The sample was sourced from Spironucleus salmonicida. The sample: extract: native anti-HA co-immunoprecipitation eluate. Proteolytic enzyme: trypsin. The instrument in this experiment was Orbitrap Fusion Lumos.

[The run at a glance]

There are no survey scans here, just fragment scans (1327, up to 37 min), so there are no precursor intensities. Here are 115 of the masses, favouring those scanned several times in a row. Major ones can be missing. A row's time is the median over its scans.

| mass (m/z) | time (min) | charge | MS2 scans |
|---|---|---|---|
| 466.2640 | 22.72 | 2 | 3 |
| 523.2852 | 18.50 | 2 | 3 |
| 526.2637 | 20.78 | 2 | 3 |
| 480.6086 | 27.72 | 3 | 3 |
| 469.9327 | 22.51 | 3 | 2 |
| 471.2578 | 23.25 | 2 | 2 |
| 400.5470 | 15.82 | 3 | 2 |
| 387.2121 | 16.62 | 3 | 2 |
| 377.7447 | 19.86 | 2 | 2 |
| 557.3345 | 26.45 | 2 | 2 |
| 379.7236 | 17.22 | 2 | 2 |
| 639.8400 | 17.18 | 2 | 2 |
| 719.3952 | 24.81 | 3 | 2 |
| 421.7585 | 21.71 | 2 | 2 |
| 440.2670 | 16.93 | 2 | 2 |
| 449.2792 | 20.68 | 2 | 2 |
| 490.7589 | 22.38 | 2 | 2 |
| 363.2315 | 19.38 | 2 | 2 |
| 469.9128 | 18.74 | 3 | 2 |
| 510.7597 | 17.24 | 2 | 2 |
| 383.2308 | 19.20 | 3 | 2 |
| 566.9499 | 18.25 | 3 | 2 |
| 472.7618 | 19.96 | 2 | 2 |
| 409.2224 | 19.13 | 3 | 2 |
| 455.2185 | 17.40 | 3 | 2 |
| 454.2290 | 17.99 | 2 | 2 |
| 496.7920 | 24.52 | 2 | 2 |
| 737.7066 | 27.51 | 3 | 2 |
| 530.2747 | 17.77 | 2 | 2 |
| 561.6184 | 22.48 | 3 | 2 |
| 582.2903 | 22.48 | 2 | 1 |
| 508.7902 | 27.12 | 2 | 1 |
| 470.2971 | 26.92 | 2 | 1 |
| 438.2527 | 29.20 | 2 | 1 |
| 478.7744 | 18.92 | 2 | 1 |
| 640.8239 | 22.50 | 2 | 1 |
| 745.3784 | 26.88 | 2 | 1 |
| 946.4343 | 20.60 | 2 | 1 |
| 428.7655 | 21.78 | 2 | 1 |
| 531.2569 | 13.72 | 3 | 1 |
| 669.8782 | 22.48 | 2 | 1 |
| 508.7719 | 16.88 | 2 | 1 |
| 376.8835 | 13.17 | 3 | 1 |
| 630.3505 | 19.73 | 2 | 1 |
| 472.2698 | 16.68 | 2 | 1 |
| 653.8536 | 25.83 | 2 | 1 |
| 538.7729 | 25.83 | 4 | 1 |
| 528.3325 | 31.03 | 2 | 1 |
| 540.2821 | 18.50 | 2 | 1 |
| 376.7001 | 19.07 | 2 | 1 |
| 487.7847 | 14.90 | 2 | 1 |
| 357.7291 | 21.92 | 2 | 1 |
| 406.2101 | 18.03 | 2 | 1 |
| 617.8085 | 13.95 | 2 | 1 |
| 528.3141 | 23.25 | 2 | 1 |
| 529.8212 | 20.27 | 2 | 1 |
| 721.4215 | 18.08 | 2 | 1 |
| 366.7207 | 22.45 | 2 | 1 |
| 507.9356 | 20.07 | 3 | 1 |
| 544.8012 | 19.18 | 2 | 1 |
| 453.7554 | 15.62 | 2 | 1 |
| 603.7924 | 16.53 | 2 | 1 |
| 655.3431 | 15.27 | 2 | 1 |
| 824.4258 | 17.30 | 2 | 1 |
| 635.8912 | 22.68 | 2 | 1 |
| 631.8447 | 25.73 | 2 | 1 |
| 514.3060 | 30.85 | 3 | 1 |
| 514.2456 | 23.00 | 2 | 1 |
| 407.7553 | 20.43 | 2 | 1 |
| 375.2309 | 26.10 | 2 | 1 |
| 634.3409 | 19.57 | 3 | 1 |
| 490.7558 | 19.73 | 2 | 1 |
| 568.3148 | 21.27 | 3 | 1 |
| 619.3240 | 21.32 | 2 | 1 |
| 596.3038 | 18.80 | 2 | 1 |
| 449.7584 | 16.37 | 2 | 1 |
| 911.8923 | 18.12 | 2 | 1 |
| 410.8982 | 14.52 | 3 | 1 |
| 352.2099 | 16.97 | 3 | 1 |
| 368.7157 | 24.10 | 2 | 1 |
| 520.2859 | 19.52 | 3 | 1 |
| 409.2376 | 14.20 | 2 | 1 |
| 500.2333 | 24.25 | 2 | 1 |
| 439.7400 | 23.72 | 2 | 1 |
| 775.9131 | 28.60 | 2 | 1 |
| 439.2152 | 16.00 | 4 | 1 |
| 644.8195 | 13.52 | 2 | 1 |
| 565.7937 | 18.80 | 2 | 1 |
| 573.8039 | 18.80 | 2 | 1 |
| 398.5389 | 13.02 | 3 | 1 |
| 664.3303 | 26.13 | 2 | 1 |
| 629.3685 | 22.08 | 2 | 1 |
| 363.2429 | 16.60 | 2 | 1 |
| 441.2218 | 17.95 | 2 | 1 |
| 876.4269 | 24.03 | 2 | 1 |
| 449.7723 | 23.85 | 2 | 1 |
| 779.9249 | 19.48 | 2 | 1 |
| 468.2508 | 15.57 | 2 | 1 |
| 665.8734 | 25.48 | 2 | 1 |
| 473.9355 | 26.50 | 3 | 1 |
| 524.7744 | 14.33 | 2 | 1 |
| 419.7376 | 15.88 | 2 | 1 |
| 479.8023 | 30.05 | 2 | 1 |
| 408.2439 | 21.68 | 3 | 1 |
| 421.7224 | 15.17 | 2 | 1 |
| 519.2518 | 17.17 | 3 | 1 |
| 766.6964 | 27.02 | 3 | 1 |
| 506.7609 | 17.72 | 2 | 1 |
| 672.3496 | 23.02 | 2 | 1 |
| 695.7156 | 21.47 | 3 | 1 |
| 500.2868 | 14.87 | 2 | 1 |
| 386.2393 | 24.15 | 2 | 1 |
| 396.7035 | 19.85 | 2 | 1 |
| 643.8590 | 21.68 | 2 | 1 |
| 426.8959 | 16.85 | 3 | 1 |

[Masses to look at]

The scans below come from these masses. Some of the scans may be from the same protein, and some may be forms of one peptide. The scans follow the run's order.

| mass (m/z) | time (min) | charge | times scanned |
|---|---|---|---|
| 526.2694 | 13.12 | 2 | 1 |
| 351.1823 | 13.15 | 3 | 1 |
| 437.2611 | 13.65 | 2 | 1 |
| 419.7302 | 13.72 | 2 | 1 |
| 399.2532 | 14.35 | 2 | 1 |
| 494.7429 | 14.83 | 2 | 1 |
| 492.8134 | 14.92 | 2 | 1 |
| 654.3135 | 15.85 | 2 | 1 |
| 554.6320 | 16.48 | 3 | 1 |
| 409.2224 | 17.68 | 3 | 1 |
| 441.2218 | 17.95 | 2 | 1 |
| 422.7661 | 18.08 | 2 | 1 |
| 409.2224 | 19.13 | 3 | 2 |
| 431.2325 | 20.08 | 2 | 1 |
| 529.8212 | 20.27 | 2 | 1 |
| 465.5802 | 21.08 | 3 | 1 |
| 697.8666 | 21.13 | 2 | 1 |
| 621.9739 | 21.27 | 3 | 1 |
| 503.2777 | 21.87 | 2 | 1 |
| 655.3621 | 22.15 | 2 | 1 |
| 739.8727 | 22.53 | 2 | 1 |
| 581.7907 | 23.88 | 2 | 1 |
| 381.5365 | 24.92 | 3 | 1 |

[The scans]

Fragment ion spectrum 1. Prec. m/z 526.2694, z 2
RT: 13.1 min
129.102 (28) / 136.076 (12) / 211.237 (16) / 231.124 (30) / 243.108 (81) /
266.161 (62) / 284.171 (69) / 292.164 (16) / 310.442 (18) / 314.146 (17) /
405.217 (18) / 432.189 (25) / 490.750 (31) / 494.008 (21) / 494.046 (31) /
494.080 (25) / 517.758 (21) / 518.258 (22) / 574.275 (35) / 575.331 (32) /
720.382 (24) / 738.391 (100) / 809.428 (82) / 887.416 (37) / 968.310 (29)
Candidates, best first:
* AGNAYYKHK (prob. 0.99)
Peak assignments:
  738.391 y5
  809.428 y6
  243.108 b3
  284.171 y2
  266.161 y2-H2O
  887.416 b8-H2O
  575.331 y4
  490.750 y8^2
  129.102 y1-H2O
  518.258 prec-NH3^2+i
  517.758 prec-NH3^2
  405.217 y6^2
  314.146 b4
  292.164 int YK
  136.076 Imm-Y

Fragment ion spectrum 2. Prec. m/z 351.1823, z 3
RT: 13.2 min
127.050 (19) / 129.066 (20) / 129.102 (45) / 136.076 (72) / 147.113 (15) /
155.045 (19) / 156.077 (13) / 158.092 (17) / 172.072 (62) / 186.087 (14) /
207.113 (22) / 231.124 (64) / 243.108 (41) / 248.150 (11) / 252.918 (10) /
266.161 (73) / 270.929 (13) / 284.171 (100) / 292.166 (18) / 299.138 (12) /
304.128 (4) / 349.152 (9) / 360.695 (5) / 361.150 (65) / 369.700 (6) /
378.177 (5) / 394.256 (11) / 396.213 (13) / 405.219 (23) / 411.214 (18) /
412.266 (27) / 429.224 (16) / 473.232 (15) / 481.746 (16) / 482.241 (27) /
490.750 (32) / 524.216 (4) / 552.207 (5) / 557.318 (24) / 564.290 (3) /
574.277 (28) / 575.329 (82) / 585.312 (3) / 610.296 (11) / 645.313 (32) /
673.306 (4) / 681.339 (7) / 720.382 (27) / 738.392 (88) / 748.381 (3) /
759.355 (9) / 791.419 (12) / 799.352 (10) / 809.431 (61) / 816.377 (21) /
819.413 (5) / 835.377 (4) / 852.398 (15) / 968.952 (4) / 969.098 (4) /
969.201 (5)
The same neutral mass as scan 1, in a different charge state and at about the same time. The peaks in common include scan 1's b3, y2, y4, y5, y6, y6^2 and y8^2.
Candidates, best first:
* AGNAYYKHK (prob. 0.99)
Peak assignments:
  284.171 y2
  738.392 y5
  575.329 y4
  266.161 y2-H2O
  136.076 Imm-Y
  172.072 int GN
  809.431 y6
  129.102 y1-H2O
  243.108 b3
  490.750 y8^2
  412.266 y3
  482.241 y8-NH3^2
  557.318 y4-H2O
  405.219 y6^2
  129.066 b2
  292.166 int YK
  158.092 int NA-CO
  429.224 int YKH
  147.113 y1
  186.087 int NA
  394.256 y3-H2O
  349.152 int NAY
  369.700 y5^2

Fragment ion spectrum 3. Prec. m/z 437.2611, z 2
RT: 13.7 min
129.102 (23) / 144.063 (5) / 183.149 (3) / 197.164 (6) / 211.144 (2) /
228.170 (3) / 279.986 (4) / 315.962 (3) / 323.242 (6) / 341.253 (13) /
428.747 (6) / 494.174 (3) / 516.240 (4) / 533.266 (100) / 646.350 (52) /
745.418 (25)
Candidates, best first:
* KVIPSSSR (prob. 0.90)
Peak assignments:
  533.266 y5
  646.350 y6
  745.418 y7
  341.253 b3
  323.242 b3-H2O
  428.747 prec-NH3^2
  516.240 y5-NH3
  228.170 b2
  211.144 b2-NH3

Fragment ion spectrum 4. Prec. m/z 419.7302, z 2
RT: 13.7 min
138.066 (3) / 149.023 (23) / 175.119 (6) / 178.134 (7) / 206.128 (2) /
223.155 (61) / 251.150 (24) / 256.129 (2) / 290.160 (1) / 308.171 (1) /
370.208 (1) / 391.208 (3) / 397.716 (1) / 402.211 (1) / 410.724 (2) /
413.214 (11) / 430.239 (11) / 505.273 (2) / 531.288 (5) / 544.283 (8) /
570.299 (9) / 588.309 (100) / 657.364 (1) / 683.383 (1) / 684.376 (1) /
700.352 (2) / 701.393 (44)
Candidates, best first:
* HIGTPGTR (prob. 0.99)
Peak assignments:
  588.309 y6
  223.155 a2
  701.393 y7
  251.150 b2
  430.239 y4
  413.214 y4-NH3
  570.299 y6-H2O
  175.119 y1
  531.288 y5
  391.208 b4-H2O
  410.724 prec-H2O^2
  256.129 int GTP
  308.171 b3
  290.160 b3-H2O
  683.383 y7-H2O

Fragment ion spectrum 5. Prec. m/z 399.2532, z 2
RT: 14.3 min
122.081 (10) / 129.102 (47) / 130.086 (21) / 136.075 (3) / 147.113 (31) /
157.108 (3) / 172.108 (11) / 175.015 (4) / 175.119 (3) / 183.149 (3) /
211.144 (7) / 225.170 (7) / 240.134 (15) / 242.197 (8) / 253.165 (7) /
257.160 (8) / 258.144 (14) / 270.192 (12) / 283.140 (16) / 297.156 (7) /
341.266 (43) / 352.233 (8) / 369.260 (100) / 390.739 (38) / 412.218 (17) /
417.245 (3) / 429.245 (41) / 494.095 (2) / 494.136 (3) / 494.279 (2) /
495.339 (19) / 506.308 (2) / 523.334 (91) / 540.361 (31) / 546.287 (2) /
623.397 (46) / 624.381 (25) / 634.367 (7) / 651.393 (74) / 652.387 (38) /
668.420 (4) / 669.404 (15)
Candidates, best first:
* RLVPGQK (prob. 0.95)
Peak assignments:
  369.260 b3
  523.334 b5
  651.393 b6
  129.102 y1-H2O
  623.397 a6
  341.266 a3
  429.245 y4
  390.739 prec-NH3^2
  147.113 y1
  130.086 y1-NH3
  495.339 a5
  412.218 y4-NH3
  283.140 int PGQ
  258.144 y2-NH3
  270.192 b2
  257.160 y2-H2O
  242.197 a2
  352.233 b3-NH3
  634.367 b6-NH3
  253.165 b2-NH3
  506.308 b5-NH3

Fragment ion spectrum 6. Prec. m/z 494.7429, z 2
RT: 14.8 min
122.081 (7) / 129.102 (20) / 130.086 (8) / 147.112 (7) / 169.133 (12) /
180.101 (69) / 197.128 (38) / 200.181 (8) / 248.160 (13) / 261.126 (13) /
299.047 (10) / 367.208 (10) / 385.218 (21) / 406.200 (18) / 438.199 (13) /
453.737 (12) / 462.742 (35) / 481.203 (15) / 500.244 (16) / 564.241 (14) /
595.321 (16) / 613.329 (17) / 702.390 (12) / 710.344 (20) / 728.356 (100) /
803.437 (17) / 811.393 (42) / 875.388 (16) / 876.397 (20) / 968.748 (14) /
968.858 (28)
Candidates, best first:
* LM[Oxidation]DLDHTK (prob. 0.99)
Peak assignments:
  728.356 y6
  811.393 y7-CH4SO
  197.128 b2-CH4SO
  462.742 prec-CH4SO^2
  385.218 y3
  129.102 y1-H2O
  710.344 y6-H2O
  406.200 y7-CH4SO^2
  613.329 y5
  875.388 y7
  595.321 y5-H2O
  500.244 y4
  481.203 int DLDH
  248.160 y2
  261.126 b2
  438.199 y7^2
  367.208 y3-H2O
  130.086 y1-NH3
  147.112 y1

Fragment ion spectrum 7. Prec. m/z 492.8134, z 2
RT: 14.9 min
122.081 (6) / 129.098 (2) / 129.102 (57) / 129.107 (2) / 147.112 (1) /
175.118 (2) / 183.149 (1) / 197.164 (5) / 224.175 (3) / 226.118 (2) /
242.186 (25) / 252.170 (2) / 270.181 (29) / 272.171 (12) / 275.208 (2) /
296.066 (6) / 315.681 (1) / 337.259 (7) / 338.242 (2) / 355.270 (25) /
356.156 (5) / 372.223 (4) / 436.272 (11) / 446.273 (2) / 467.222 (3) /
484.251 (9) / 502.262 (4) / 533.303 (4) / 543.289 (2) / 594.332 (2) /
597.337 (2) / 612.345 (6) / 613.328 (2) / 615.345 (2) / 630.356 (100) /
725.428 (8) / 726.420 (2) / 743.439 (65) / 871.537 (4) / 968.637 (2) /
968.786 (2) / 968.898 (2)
Candidates, best first:
* IKLPSGNKK (prob. 0.99)
Peak assignments:
  630.356 y6
  743.439 y7
  129.102 y1-H2O
  270.181 b5^2
  355.270 b3
  242.186 b2
  436.272 y8^2
  484.251 int PSGNK
  725.428 y7-H2O
  337.259 b3-H2O
  612.345 y6-H2O
  356.156 int PSGN
  533.303 y5
  372.223 y7^2
  871.537 y8
  224.175 b2-H2O
  726.420 y7-NH3
  613.328 y6-NH3
  338.242 b3-NH3
  446.273 y4
  275.208 y2
  315.681 y6^2
  147.112 y1

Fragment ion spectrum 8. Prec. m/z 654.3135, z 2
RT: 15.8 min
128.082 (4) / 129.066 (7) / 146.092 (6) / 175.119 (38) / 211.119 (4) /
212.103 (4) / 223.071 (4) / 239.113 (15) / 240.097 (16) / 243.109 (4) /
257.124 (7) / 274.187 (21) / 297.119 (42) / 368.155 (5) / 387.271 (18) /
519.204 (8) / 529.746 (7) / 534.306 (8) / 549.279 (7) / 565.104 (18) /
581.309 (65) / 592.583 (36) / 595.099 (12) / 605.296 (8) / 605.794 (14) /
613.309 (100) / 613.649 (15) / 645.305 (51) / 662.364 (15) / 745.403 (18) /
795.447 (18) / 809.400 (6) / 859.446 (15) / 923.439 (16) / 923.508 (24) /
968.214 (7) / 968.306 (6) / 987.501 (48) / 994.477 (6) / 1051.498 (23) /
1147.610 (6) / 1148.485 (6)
Candidates, best first:
* QQGANM[Oxidation]QM[Oxidation]LVR (prob. 0.99)
Peak assignments:
  645.305 prec-H2O^2
  987.501 y9-CH4SO
  297.119 b3-NH3
  175.119 y1
  1051.498 y9
  274.187 y2
  387.271 y3
  745.403 y6-CH4SO
  240.097 b2-NH3
  923.439 y7
  662.364 y5
  239.113 b2-H2O
  859.446 y7-CH4SO
  534.306 y4
  257.124 b2
  809.400 y6
  994.477 y8
  368.155 b4-NH3
  243.109 int GAN

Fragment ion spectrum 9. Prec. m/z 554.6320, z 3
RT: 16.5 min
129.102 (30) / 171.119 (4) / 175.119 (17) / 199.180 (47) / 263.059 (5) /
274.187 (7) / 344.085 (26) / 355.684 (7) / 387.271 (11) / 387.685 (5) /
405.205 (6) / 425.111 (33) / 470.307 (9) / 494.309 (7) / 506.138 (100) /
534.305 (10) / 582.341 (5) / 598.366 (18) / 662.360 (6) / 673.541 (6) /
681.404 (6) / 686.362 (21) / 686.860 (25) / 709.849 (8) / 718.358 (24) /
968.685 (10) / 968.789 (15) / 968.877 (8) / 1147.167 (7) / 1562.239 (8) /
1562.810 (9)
Relative to scan 8, this peptide measures about 354.26 Da heavier. Recurring here: scan 8's y1, y2, y3, y4 and y5.
Candidates, best first:
* IIKQQGANM[Oxidation]QM[Oxidation]LVR (prob. 0.99)
Peak assignments:
  199.180 a2
  686.860 y12-CH4SO^2+i
  718.358 y12^2
  686.362 y12-CH4SO^2
  598.366 y5-CH4SO
  175.119 y1
  387.271 y3
  534.305 y4
  470.307 y4-CH4SO
  709.849 y12-NH3^2
  274.187 y2
  662.360 y5
  405.205 y6^2

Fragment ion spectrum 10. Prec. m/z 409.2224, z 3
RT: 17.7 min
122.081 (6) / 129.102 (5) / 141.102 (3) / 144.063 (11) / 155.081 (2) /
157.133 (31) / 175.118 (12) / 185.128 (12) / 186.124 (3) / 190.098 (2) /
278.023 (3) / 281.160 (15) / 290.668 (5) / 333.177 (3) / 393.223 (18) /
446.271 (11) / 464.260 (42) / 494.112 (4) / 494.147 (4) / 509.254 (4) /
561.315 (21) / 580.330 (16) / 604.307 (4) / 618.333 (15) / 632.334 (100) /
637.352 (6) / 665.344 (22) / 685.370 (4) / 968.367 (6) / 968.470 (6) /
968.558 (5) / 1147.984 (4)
Candidates, best first:
* AHRGSVGPAAFR (prob. 0.99)
Peak assignments:
  464.260 y4
  665.344 b7
  561.315 y5
  393.223 y3
  281.160 y5^2
  618.333 y6
  175.118 y1
  637.352 a7
  509.254 b5
  333.177 b7^2

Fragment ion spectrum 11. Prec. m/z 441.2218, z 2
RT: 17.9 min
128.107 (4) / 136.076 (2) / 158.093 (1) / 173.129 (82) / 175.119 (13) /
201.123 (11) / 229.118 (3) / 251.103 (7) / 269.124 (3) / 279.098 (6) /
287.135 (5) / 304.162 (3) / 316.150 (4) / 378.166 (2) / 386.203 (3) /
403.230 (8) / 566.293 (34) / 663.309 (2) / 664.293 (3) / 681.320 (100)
Candidates, best first:
* SIDYVER (prob. 0.99)
Peak assignments:
  681.320 y5
  173.129 a2
  566.293 y4
  175.119 y1
  201.123 b2
  403.230 y3
  251.103 int DY-CO
  279.098 int DY
  287.135 y2-NH3
  316.150 b3
  664.293 y5-NH3
  304.162 y2
  229.118 int ID
  386.203 y3-NH3
  663.309 y5-H2O
  136.076 Imm-Y
  378.166 int DYV
  158.093 y1-NH3

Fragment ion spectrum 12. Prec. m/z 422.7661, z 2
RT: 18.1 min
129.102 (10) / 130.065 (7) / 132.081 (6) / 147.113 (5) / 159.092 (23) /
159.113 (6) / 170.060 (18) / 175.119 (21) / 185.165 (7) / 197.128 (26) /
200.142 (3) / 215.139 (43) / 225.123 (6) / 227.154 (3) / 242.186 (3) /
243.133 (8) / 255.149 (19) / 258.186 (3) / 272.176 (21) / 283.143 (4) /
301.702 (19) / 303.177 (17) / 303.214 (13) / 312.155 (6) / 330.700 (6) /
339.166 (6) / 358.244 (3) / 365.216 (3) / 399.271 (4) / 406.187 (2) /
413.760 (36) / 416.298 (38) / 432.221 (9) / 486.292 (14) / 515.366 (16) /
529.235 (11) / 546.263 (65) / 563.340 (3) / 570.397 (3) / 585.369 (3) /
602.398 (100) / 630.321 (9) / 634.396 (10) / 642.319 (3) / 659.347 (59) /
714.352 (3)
Candidates, best first:
* EISVLKR (prob. 0.99)
Peak assignments:
  602.398 y5
  215.139 a2
  416.298 y3
  413.760 prec-H2O^2
  175.119 y1
  301.702 y5^2
  515.366 y4
  303.214 y2
  243.133 b2
  225.123 b2-H2O
  312.155 b3-H2O
  399.271 y3-NH3
  585.369 y5-NH3
  358.244 y6^2
  258.186 y4^2
  242.186 int LK

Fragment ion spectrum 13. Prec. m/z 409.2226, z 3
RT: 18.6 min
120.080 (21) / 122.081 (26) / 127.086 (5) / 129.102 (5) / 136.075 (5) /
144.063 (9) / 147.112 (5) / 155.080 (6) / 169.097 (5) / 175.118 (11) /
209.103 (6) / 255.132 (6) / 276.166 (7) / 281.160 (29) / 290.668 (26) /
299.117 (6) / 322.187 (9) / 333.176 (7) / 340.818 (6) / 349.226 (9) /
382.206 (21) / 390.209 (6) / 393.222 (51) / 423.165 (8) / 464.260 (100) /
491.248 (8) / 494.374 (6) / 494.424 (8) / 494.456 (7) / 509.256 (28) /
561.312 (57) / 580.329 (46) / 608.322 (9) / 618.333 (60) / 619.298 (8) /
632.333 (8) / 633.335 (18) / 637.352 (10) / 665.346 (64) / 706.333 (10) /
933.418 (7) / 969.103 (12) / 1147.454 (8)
Same precursor as scan 10. Shared peaks include scan 10's b7, b7^2, y1, y3, y4, y5, y5^2 and y6.
Candidates, best first:
* AHRGSVGPAAFR (prob. 0.99)
Peak assignments:
  464.260 y4
  665.346 b7
  618.333 y6
  561.312 y5
  393.222 y3
  580.329 a6
  281.160 y5^2
  509.256 b5
  120.080 Imm-F
  175.118 y1
  637.352 a7
  322.187 y2
  608.322 b6
  491.248 b5-H2O
  333.176 b7^2
  155.080 int GP
  255.132 b5^2
  209.103 b2
  127.086 int GP-CO
  169.097 int PA

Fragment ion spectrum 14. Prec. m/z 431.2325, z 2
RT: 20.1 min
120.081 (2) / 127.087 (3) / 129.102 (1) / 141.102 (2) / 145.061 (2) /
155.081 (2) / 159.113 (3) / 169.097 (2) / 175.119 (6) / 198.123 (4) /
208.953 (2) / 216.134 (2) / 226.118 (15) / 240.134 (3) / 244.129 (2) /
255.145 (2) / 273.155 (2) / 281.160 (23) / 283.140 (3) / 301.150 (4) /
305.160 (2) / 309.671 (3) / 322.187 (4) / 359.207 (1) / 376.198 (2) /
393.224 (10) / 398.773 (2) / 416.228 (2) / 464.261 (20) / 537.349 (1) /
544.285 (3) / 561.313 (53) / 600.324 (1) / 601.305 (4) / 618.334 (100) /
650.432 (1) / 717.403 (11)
Relative to scan 10, the neutral mass is about 364.19 Da lighter. Recurring here: that scan's y1, y3, y4, y5, y5^2 and y6. Shifted by that mass: that scan's b5 to 145.061 (b2 here), b7 to 301.150 (b4 here).
Candidates, best first:
* GSVGPAAFR (prob. 0.99)
Peak assignments:
  618.334 y6
  561.313 y5
  281.160 y5^2
  464.261 y4
  226.118 b3-H2O
  717.403 y7
  393.224 y3
  175.119 y1
  301.150 b4
  322.187 y2
  601.305 y6-NH3
  309.671 y6^2
  240.134 int PAA
  544.285 y5-NH3
  127.087 int GP-CO
  283.140 b4-H2O
  145.061 b2
  155.081 int GP
  305.160 y2-NH3
  169.097 int PA
  244.129 b3
  273.155 a4
  141.102 int PA-CO
  216.134 a3
  120.081 Imm-F
  376.198 y3-NH3
  359.207 y7^2

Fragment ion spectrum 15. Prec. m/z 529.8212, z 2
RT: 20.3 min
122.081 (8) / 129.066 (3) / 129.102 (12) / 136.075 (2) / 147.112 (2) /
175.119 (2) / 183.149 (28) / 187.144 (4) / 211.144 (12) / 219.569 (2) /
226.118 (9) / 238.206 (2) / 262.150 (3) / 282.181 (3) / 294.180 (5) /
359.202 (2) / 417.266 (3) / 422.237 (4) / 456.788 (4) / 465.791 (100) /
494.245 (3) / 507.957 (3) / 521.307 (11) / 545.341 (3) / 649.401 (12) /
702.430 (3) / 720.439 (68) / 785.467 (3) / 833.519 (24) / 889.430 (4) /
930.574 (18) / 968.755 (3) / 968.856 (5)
Candidates, best first:
* GAPIAKVQFK (prob. 0.99)
Peak assignments:
  465.791 y8^2
  720.439 y6
  183.149 int PI-CO
  833.519 y7
  930.574 y8
  649.401 y5
  211.144 int PI
  129.102 y1-H2O
  521.307 y4
  226.118 b3
  294.180 y2
  422.237 y3
  282.181 int API
  417.266 y7^2
  129.066 b2
  147.112 y1

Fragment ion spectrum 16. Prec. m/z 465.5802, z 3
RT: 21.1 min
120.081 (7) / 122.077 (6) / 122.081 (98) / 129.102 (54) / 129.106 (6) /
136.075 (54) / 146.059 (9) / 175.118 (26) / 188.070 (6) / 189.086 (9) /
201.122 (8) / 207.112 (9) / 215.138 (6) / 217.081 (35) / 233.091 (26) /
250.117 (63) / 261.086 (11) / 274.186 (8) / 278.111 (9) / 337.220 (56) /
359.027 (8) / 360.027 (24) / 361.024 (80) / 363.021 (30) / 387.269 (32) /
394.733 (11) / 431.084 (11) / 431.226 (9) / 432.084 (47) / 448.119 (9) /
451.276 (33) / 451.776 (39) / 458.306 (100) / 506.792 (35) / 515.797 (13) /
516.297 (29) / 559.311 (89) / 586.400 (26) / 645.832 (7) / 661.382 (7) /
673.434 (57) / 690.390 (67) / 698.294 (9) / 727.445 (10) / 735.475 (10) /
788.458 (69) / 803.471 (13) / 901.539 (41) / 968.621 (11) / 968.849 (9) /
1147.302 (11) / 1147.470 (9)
Candidates, best first:
* NYSELDSKALVR (prob. 0.99)
Peak assignments:
  458.306 y4
  559.311 y10^2
  788.458 y7
  250.117 a2
  673.434 y6
  337.220 y6^2
  136.075 Imm-Y
  901.539 y8
  217.081 int SE
  506.792 y9-H2O^2
  451.276 y8^2
  387.269 y3
  586.400 y5
  175.118 y1
  515.797 y9^2
  261.086 b2-NH3
  394.733 y7^2
  278.111 b2
  189.086 int SE-CO
  274.186 y2

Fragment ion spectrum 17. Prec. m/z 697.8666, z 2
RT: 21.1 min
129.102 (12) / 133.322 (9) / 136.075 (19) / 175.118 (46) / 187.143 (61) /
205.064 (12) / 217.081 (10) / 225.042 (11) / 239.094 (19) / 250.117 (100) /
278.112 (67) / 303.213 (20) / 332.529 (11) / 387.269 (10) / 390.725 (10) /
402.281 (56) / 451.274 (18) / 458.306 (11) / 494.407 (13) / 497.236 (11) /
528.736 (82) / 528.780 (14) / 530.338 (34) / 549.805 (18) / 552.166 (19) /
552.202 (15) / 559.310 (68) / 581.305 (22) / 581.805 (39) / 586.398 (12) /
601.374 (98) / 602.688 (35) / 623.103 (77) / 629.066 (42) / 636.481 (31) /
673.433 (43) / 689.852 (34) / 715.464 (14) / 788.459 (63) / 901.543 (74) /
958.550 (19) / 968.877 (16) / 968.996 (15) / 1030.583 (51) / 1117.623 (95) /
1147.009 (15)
The same neutral mass as scan 16, at another charge and at about the same time. Shared peaks include scan 16's y3, y4, y5, y6, y7, y8, y8^2 and y10^2.
Candidates, best first:
* NYSELDSKALVR (prob. 0.99)
Peak assignments:
  250.117 a2
  1117.623 y10
  901.543 y8
  559.310 y10^2
  278.112 b2
  788.459 y7
  1030.583 y9
  175.118 y1
  673.433 y6
  136.075 Imm-Y
  451.274 y8^2
  586.398 y5
  458.306 y4
  387.269 y3
  217.081 int SE

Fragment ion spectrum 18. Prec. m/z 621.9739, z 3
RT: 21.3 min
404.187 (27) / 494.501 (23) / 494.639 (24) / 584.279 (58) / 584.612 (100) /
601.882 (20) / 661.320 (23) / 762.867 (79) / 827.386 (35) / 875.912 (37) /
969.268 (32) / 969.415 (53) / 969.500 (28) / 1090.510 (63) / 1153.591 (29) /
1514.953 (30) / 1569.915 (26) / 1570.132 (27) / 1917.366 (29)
Candidates, best first:
* IPEGTYISNVEEKGGDR (prob. 0.90)
Peak assignments:
  584.612 y16^3+i
  762.867 y14^2
  1090.510 y10
  584.279 y16^3
  875.912 y16^2
  827.386 y15^2
  404.187 y4
  661.320 b6

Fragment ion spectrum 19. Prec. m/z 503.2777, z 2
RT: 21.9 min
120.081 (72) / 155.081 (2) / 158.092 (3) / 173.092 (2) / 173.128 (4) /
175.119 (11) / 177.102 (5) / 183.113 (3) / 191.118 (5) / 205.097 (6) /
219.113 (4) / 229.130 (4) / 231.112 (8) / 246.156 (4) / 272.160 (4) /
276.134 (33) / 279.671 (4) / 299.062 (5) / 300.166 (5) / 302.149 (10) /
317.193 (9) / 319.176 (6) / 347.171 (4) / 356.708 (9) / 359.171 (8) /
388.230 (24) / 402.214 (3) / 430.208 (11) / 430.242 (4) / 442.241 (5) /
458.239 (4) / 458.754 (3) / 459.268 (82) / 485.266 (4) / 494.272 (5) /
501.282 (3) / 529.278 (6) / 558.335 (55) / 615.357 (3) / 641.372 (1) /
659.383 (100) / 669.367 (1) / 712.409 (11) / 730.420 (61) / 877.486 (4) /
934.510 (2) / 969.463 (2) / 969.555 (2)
Candidates, best first:
* AGFATVAAAAR (prob. 0.99)
Peak assignments:
  659.383 y7
  459.268 y5
  120.081 Imm-F
  730.420 y8
  558.335 y6
  276.134 b3
  388.230 y4
  175.119 y1
  712.409 y8-H2O
  430.208 b5-H2O
  317.193 y3
  356.708 y8-H2O^2
  529.278 b6-H2O
  319.176 a4
  205.097 int GF
  177.102 int GF-CO
  300.166 y3-NH3
  494.272 prec-H2O^2
  191.118 int FA-CO
  442.241 y5-NH3
  219.113 int FA
  246.156 y2
  430.242 y9-H2O^2
  877.486 y9
  229.130 y2-NH3
  272.160 int ATV
  347.171 b4
  279.671 y6^2
  458.754 y10-H2O^2
  158.092 y1-NH3
  173.092 int AT
  934.510 y10
  155.081 int AT-H2O
  641.372 y7-H2O

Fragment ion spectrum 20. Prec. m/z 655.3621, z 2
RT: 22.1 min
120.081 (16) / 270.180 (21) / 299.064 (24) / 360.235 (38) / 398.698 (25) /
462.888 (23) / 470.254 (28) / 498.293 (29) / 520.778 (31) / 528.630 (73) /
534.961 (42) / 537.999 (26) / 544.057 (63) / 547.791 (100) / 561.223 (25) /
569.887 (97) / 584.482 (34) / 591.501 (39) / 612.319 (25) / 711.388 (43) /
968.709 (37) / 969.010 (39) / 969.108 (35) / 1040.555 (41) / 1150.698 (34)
Candidates, best first:
* GVITDIVHDKGR (prob. 0.90)
Peak assignments:
  711.388 y6
  1040.555 y9
  360.235 y3
  520.778 y9^2
  470.254 y8^2
  612.319 y5
  270.180 b3

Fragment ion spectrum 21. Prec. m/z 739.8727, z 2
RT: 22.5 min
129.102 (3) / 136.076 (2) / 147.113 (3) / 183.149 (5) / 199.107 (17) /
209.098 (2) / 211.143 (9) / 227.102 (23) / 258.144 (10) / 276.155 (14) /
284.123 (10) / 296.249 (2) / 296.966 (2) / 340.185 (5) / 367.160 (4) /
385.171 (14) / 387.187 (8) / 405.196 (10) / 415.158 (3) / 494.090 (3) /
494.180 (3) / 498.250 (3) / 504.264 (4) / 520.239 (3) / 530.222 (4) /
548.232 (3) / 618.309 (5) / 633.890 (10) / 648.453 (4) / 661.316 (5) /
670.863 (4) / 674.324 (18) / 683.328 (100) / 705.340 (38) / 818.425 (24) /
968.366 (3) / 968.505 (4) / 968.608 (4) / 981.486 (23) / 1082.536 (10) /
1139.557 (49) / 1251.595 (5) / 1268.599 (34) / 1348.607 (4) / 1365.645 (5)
Compared with scan 18, the neutral mass is about 385.17 Da lighter. Shared peaks include scan 18's b6. Moved by the same mass, divided by the ion's charge: that scan's y10 to 705.340 (y6 here), y16^2 to 683.328 (y12^2 here).
Candidates, best first:
* IPEGTYISNVEEK (prob. 0.99)
Peak assignments:
  683.328 y12^2
  1139.557 y10
  705.340 y6
  1268.599 y11
  818.425 y7
  981.486 y8
  227.102 int PE
  674.324 y12-H2O^2
  199.107 int PE-CO
  385.171 int PEGT
  276.155 y2
  405.196 y3
  258.144 y2-H2O
  284.123 int PEG
  1082.536 y9
  211.143 b2
  387.187 y3-H2O
  661.316 b6
  183.149 a2
  340.185 b3
  618.309 y5
  1365.645 y12
  504.264 y4
  548.232 int PEGTY
  498.250 b5
  147.113 y1
  129.102 y1-H2O
  136.076 Imm-Y

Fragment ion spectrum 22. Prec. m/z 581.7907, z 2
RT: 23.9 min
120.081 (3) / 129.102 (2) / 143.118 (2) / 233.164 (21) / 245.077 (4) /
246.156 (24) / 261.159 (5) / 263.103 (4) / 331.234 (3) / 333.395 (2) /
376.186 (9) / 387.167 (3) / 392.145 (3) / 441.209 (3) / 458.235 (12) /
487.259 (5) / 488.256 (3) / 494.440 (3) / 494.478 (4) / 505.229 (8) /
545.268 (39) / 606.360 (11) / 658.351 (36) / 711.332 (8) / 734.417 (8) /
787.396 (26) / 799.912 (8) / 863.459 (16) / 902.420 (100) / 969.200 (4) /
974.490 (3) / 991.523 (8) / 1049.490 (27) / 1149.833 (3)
Candidates, best first:
* IFDEISPDAR (prob. 0.99)
Peak assignments:
  902.420 y8
  545.268 y5
  658.351 y6
  1049.490 y9
  787.396 y7
  246.156 y2
  233.164 a2
  458.235 y4
  376.186 b3
  505.229 b4
  261.159 b2
  245.077 int DE
  263.103 int FD
  120.081 Imm-F
  392.145 int FDE
  441.209 y4-NH3
Likely co-fragmented peptide: GLQEQFQIAK, 2+, precursor 581.32. Ions: y3 331.234, y5 606.360, y6 734.417, y7 863.459, y8 991.523

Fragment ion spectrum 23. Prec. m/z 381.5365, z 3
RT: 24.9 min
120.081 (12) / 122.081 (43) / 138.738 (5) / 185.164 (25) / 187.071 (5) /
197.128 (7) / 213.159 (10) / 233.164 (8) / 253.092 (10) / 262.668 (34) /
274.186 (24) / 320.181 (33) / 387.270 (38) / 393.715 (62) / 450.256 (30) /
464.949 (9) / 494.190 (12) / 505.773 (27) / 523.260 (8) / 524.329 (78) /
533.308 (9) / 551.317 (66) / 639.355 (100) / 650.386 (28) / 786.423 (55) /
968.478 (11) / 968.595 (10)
Candidates, best first:
* GGELFDHIVR (prob. 0.99)
Peak assignments:
  639.355 y5
  524.329 y4
  393.715 y6^2
  786.423 y6
  387.270 y3
  262.668 y4^2
  320.181 y5^2
  450.256 y7^2
  505.773 y8-H2O^2
  185.164 int IV-CO
  274.186 y2
  120.081 Imm-F
  968.478 b9
  253.092 int DH
  213.159 int IV
  187.071 int GE

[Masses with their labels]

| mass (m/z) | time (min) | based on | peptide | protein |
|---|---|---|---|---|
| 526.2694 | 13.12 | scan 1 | AGNAYYKHK | Ribosomal protein L2 (V6LKR5) |
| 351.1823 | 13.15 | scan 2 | AGNAYYKHK | Ribosomal protein L2 (V6LKR5) |
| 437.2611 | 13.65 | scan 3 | KVIPSSSR | Ribosomal protein L2 (V6LKR5) |
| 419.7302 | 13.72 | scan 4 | HIGTPGTR | Ribosomal protein L2 (V6LKR5) |
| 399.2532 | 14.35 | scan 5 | RLVPGQK | Ribosomal protein L2 (V6LKR5) |
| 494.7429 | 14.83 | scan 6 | LM[Oxidation]DLDHTK | Kinase, CAMK CAMK1 (V6LXH1) |
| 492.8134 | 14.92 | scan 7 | IKLPSGNKK | Ribosomal protein L2 (V6LKR5) |
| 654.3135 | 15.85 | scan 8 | QQGANM[Oxidation]QM[Oxidation]LVR | Kinase, CAMK CAMK1 (V6LXH1) |
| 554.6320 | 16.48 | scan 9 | IIKQQGANM[Oxidation]QM[Oxidation]LVR | Kinase, CAMK CAMK1 (V6LXH1) |
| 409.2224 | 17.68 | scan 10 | AHRGSVGPAAFR | Ribosomal protein L2 (V6LKR5) |
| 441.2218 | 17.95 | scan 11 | SIDYVER | Ribosomal protein L2 (V6LKR5) |
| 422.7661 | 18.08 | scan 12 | EISVLKR | Kinase, CAMK CAMK1 (V6LXH1) |
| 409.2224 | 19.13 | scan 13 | AHRGSVGPAAFR | Ribosomal protein L2 (V6LKR5) |
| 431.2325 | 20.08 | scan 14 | GSVGPAAFR | Ribosomal protein L2 (V6LKR5) |
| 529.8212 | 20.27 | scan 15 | GAPIAKVQFK | Ribosomal protein L2 (V6LKR5) |
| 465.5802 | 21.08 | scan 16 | NYSELDSKALVR | Kinase, CAMK CAMK1 (V6LXH1) |
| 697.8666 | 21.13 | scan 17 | NYSELDSKALVR | Kinase, CAMK CAMK1 (V6LXH1) |
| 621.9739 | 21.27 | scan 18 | IPEGTYISNVEEKGGDR | Ribosomal protein L2 (V6LKR5) |
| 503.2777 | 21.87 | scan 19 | AGFATVAAAAR | Kinase, CAMK CAMK1 (V6LXH1) |
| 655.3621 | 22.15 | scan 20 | GVITDIVHDKGR | Ribosomal protein L2 (V6LKR5) |
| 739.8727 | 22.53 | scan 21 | IPEGTYISNVEEK | Ribosomal protein L2 (V6LKR5) |
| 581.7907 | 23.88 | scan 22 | IFDEISPDAR | Kinase, CAMK CAMK1 (V6LXH1) |
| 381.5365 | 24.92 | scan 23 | GGELFDHIVR | Kinase, CAMK CAMK1 (V6LXH1) |

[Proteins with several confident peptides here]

- Scans 1, 2, 3, 4, 5, 7, 10, 11, 13, 14, 15, 18, 20 and 21: 12 peptides of Ribosomal protein L2 (SS50377_15865, V6LKR5). These scans cover residues 18-36, 42-63, 106-122, 147-162, 181-189, 217-224 and 227-233 of its 250 residues.
- Scans 6, 8, 9, 12, 16, 17, 19, 22 and 23: 8 peptides of Kinase, CAMK CAMK1 (SS50377_14591, V6LXH1). These scans cover residues 38-58, 86-95, 98-109, 234-243, 249-256 and 296-306 of its 311 residues.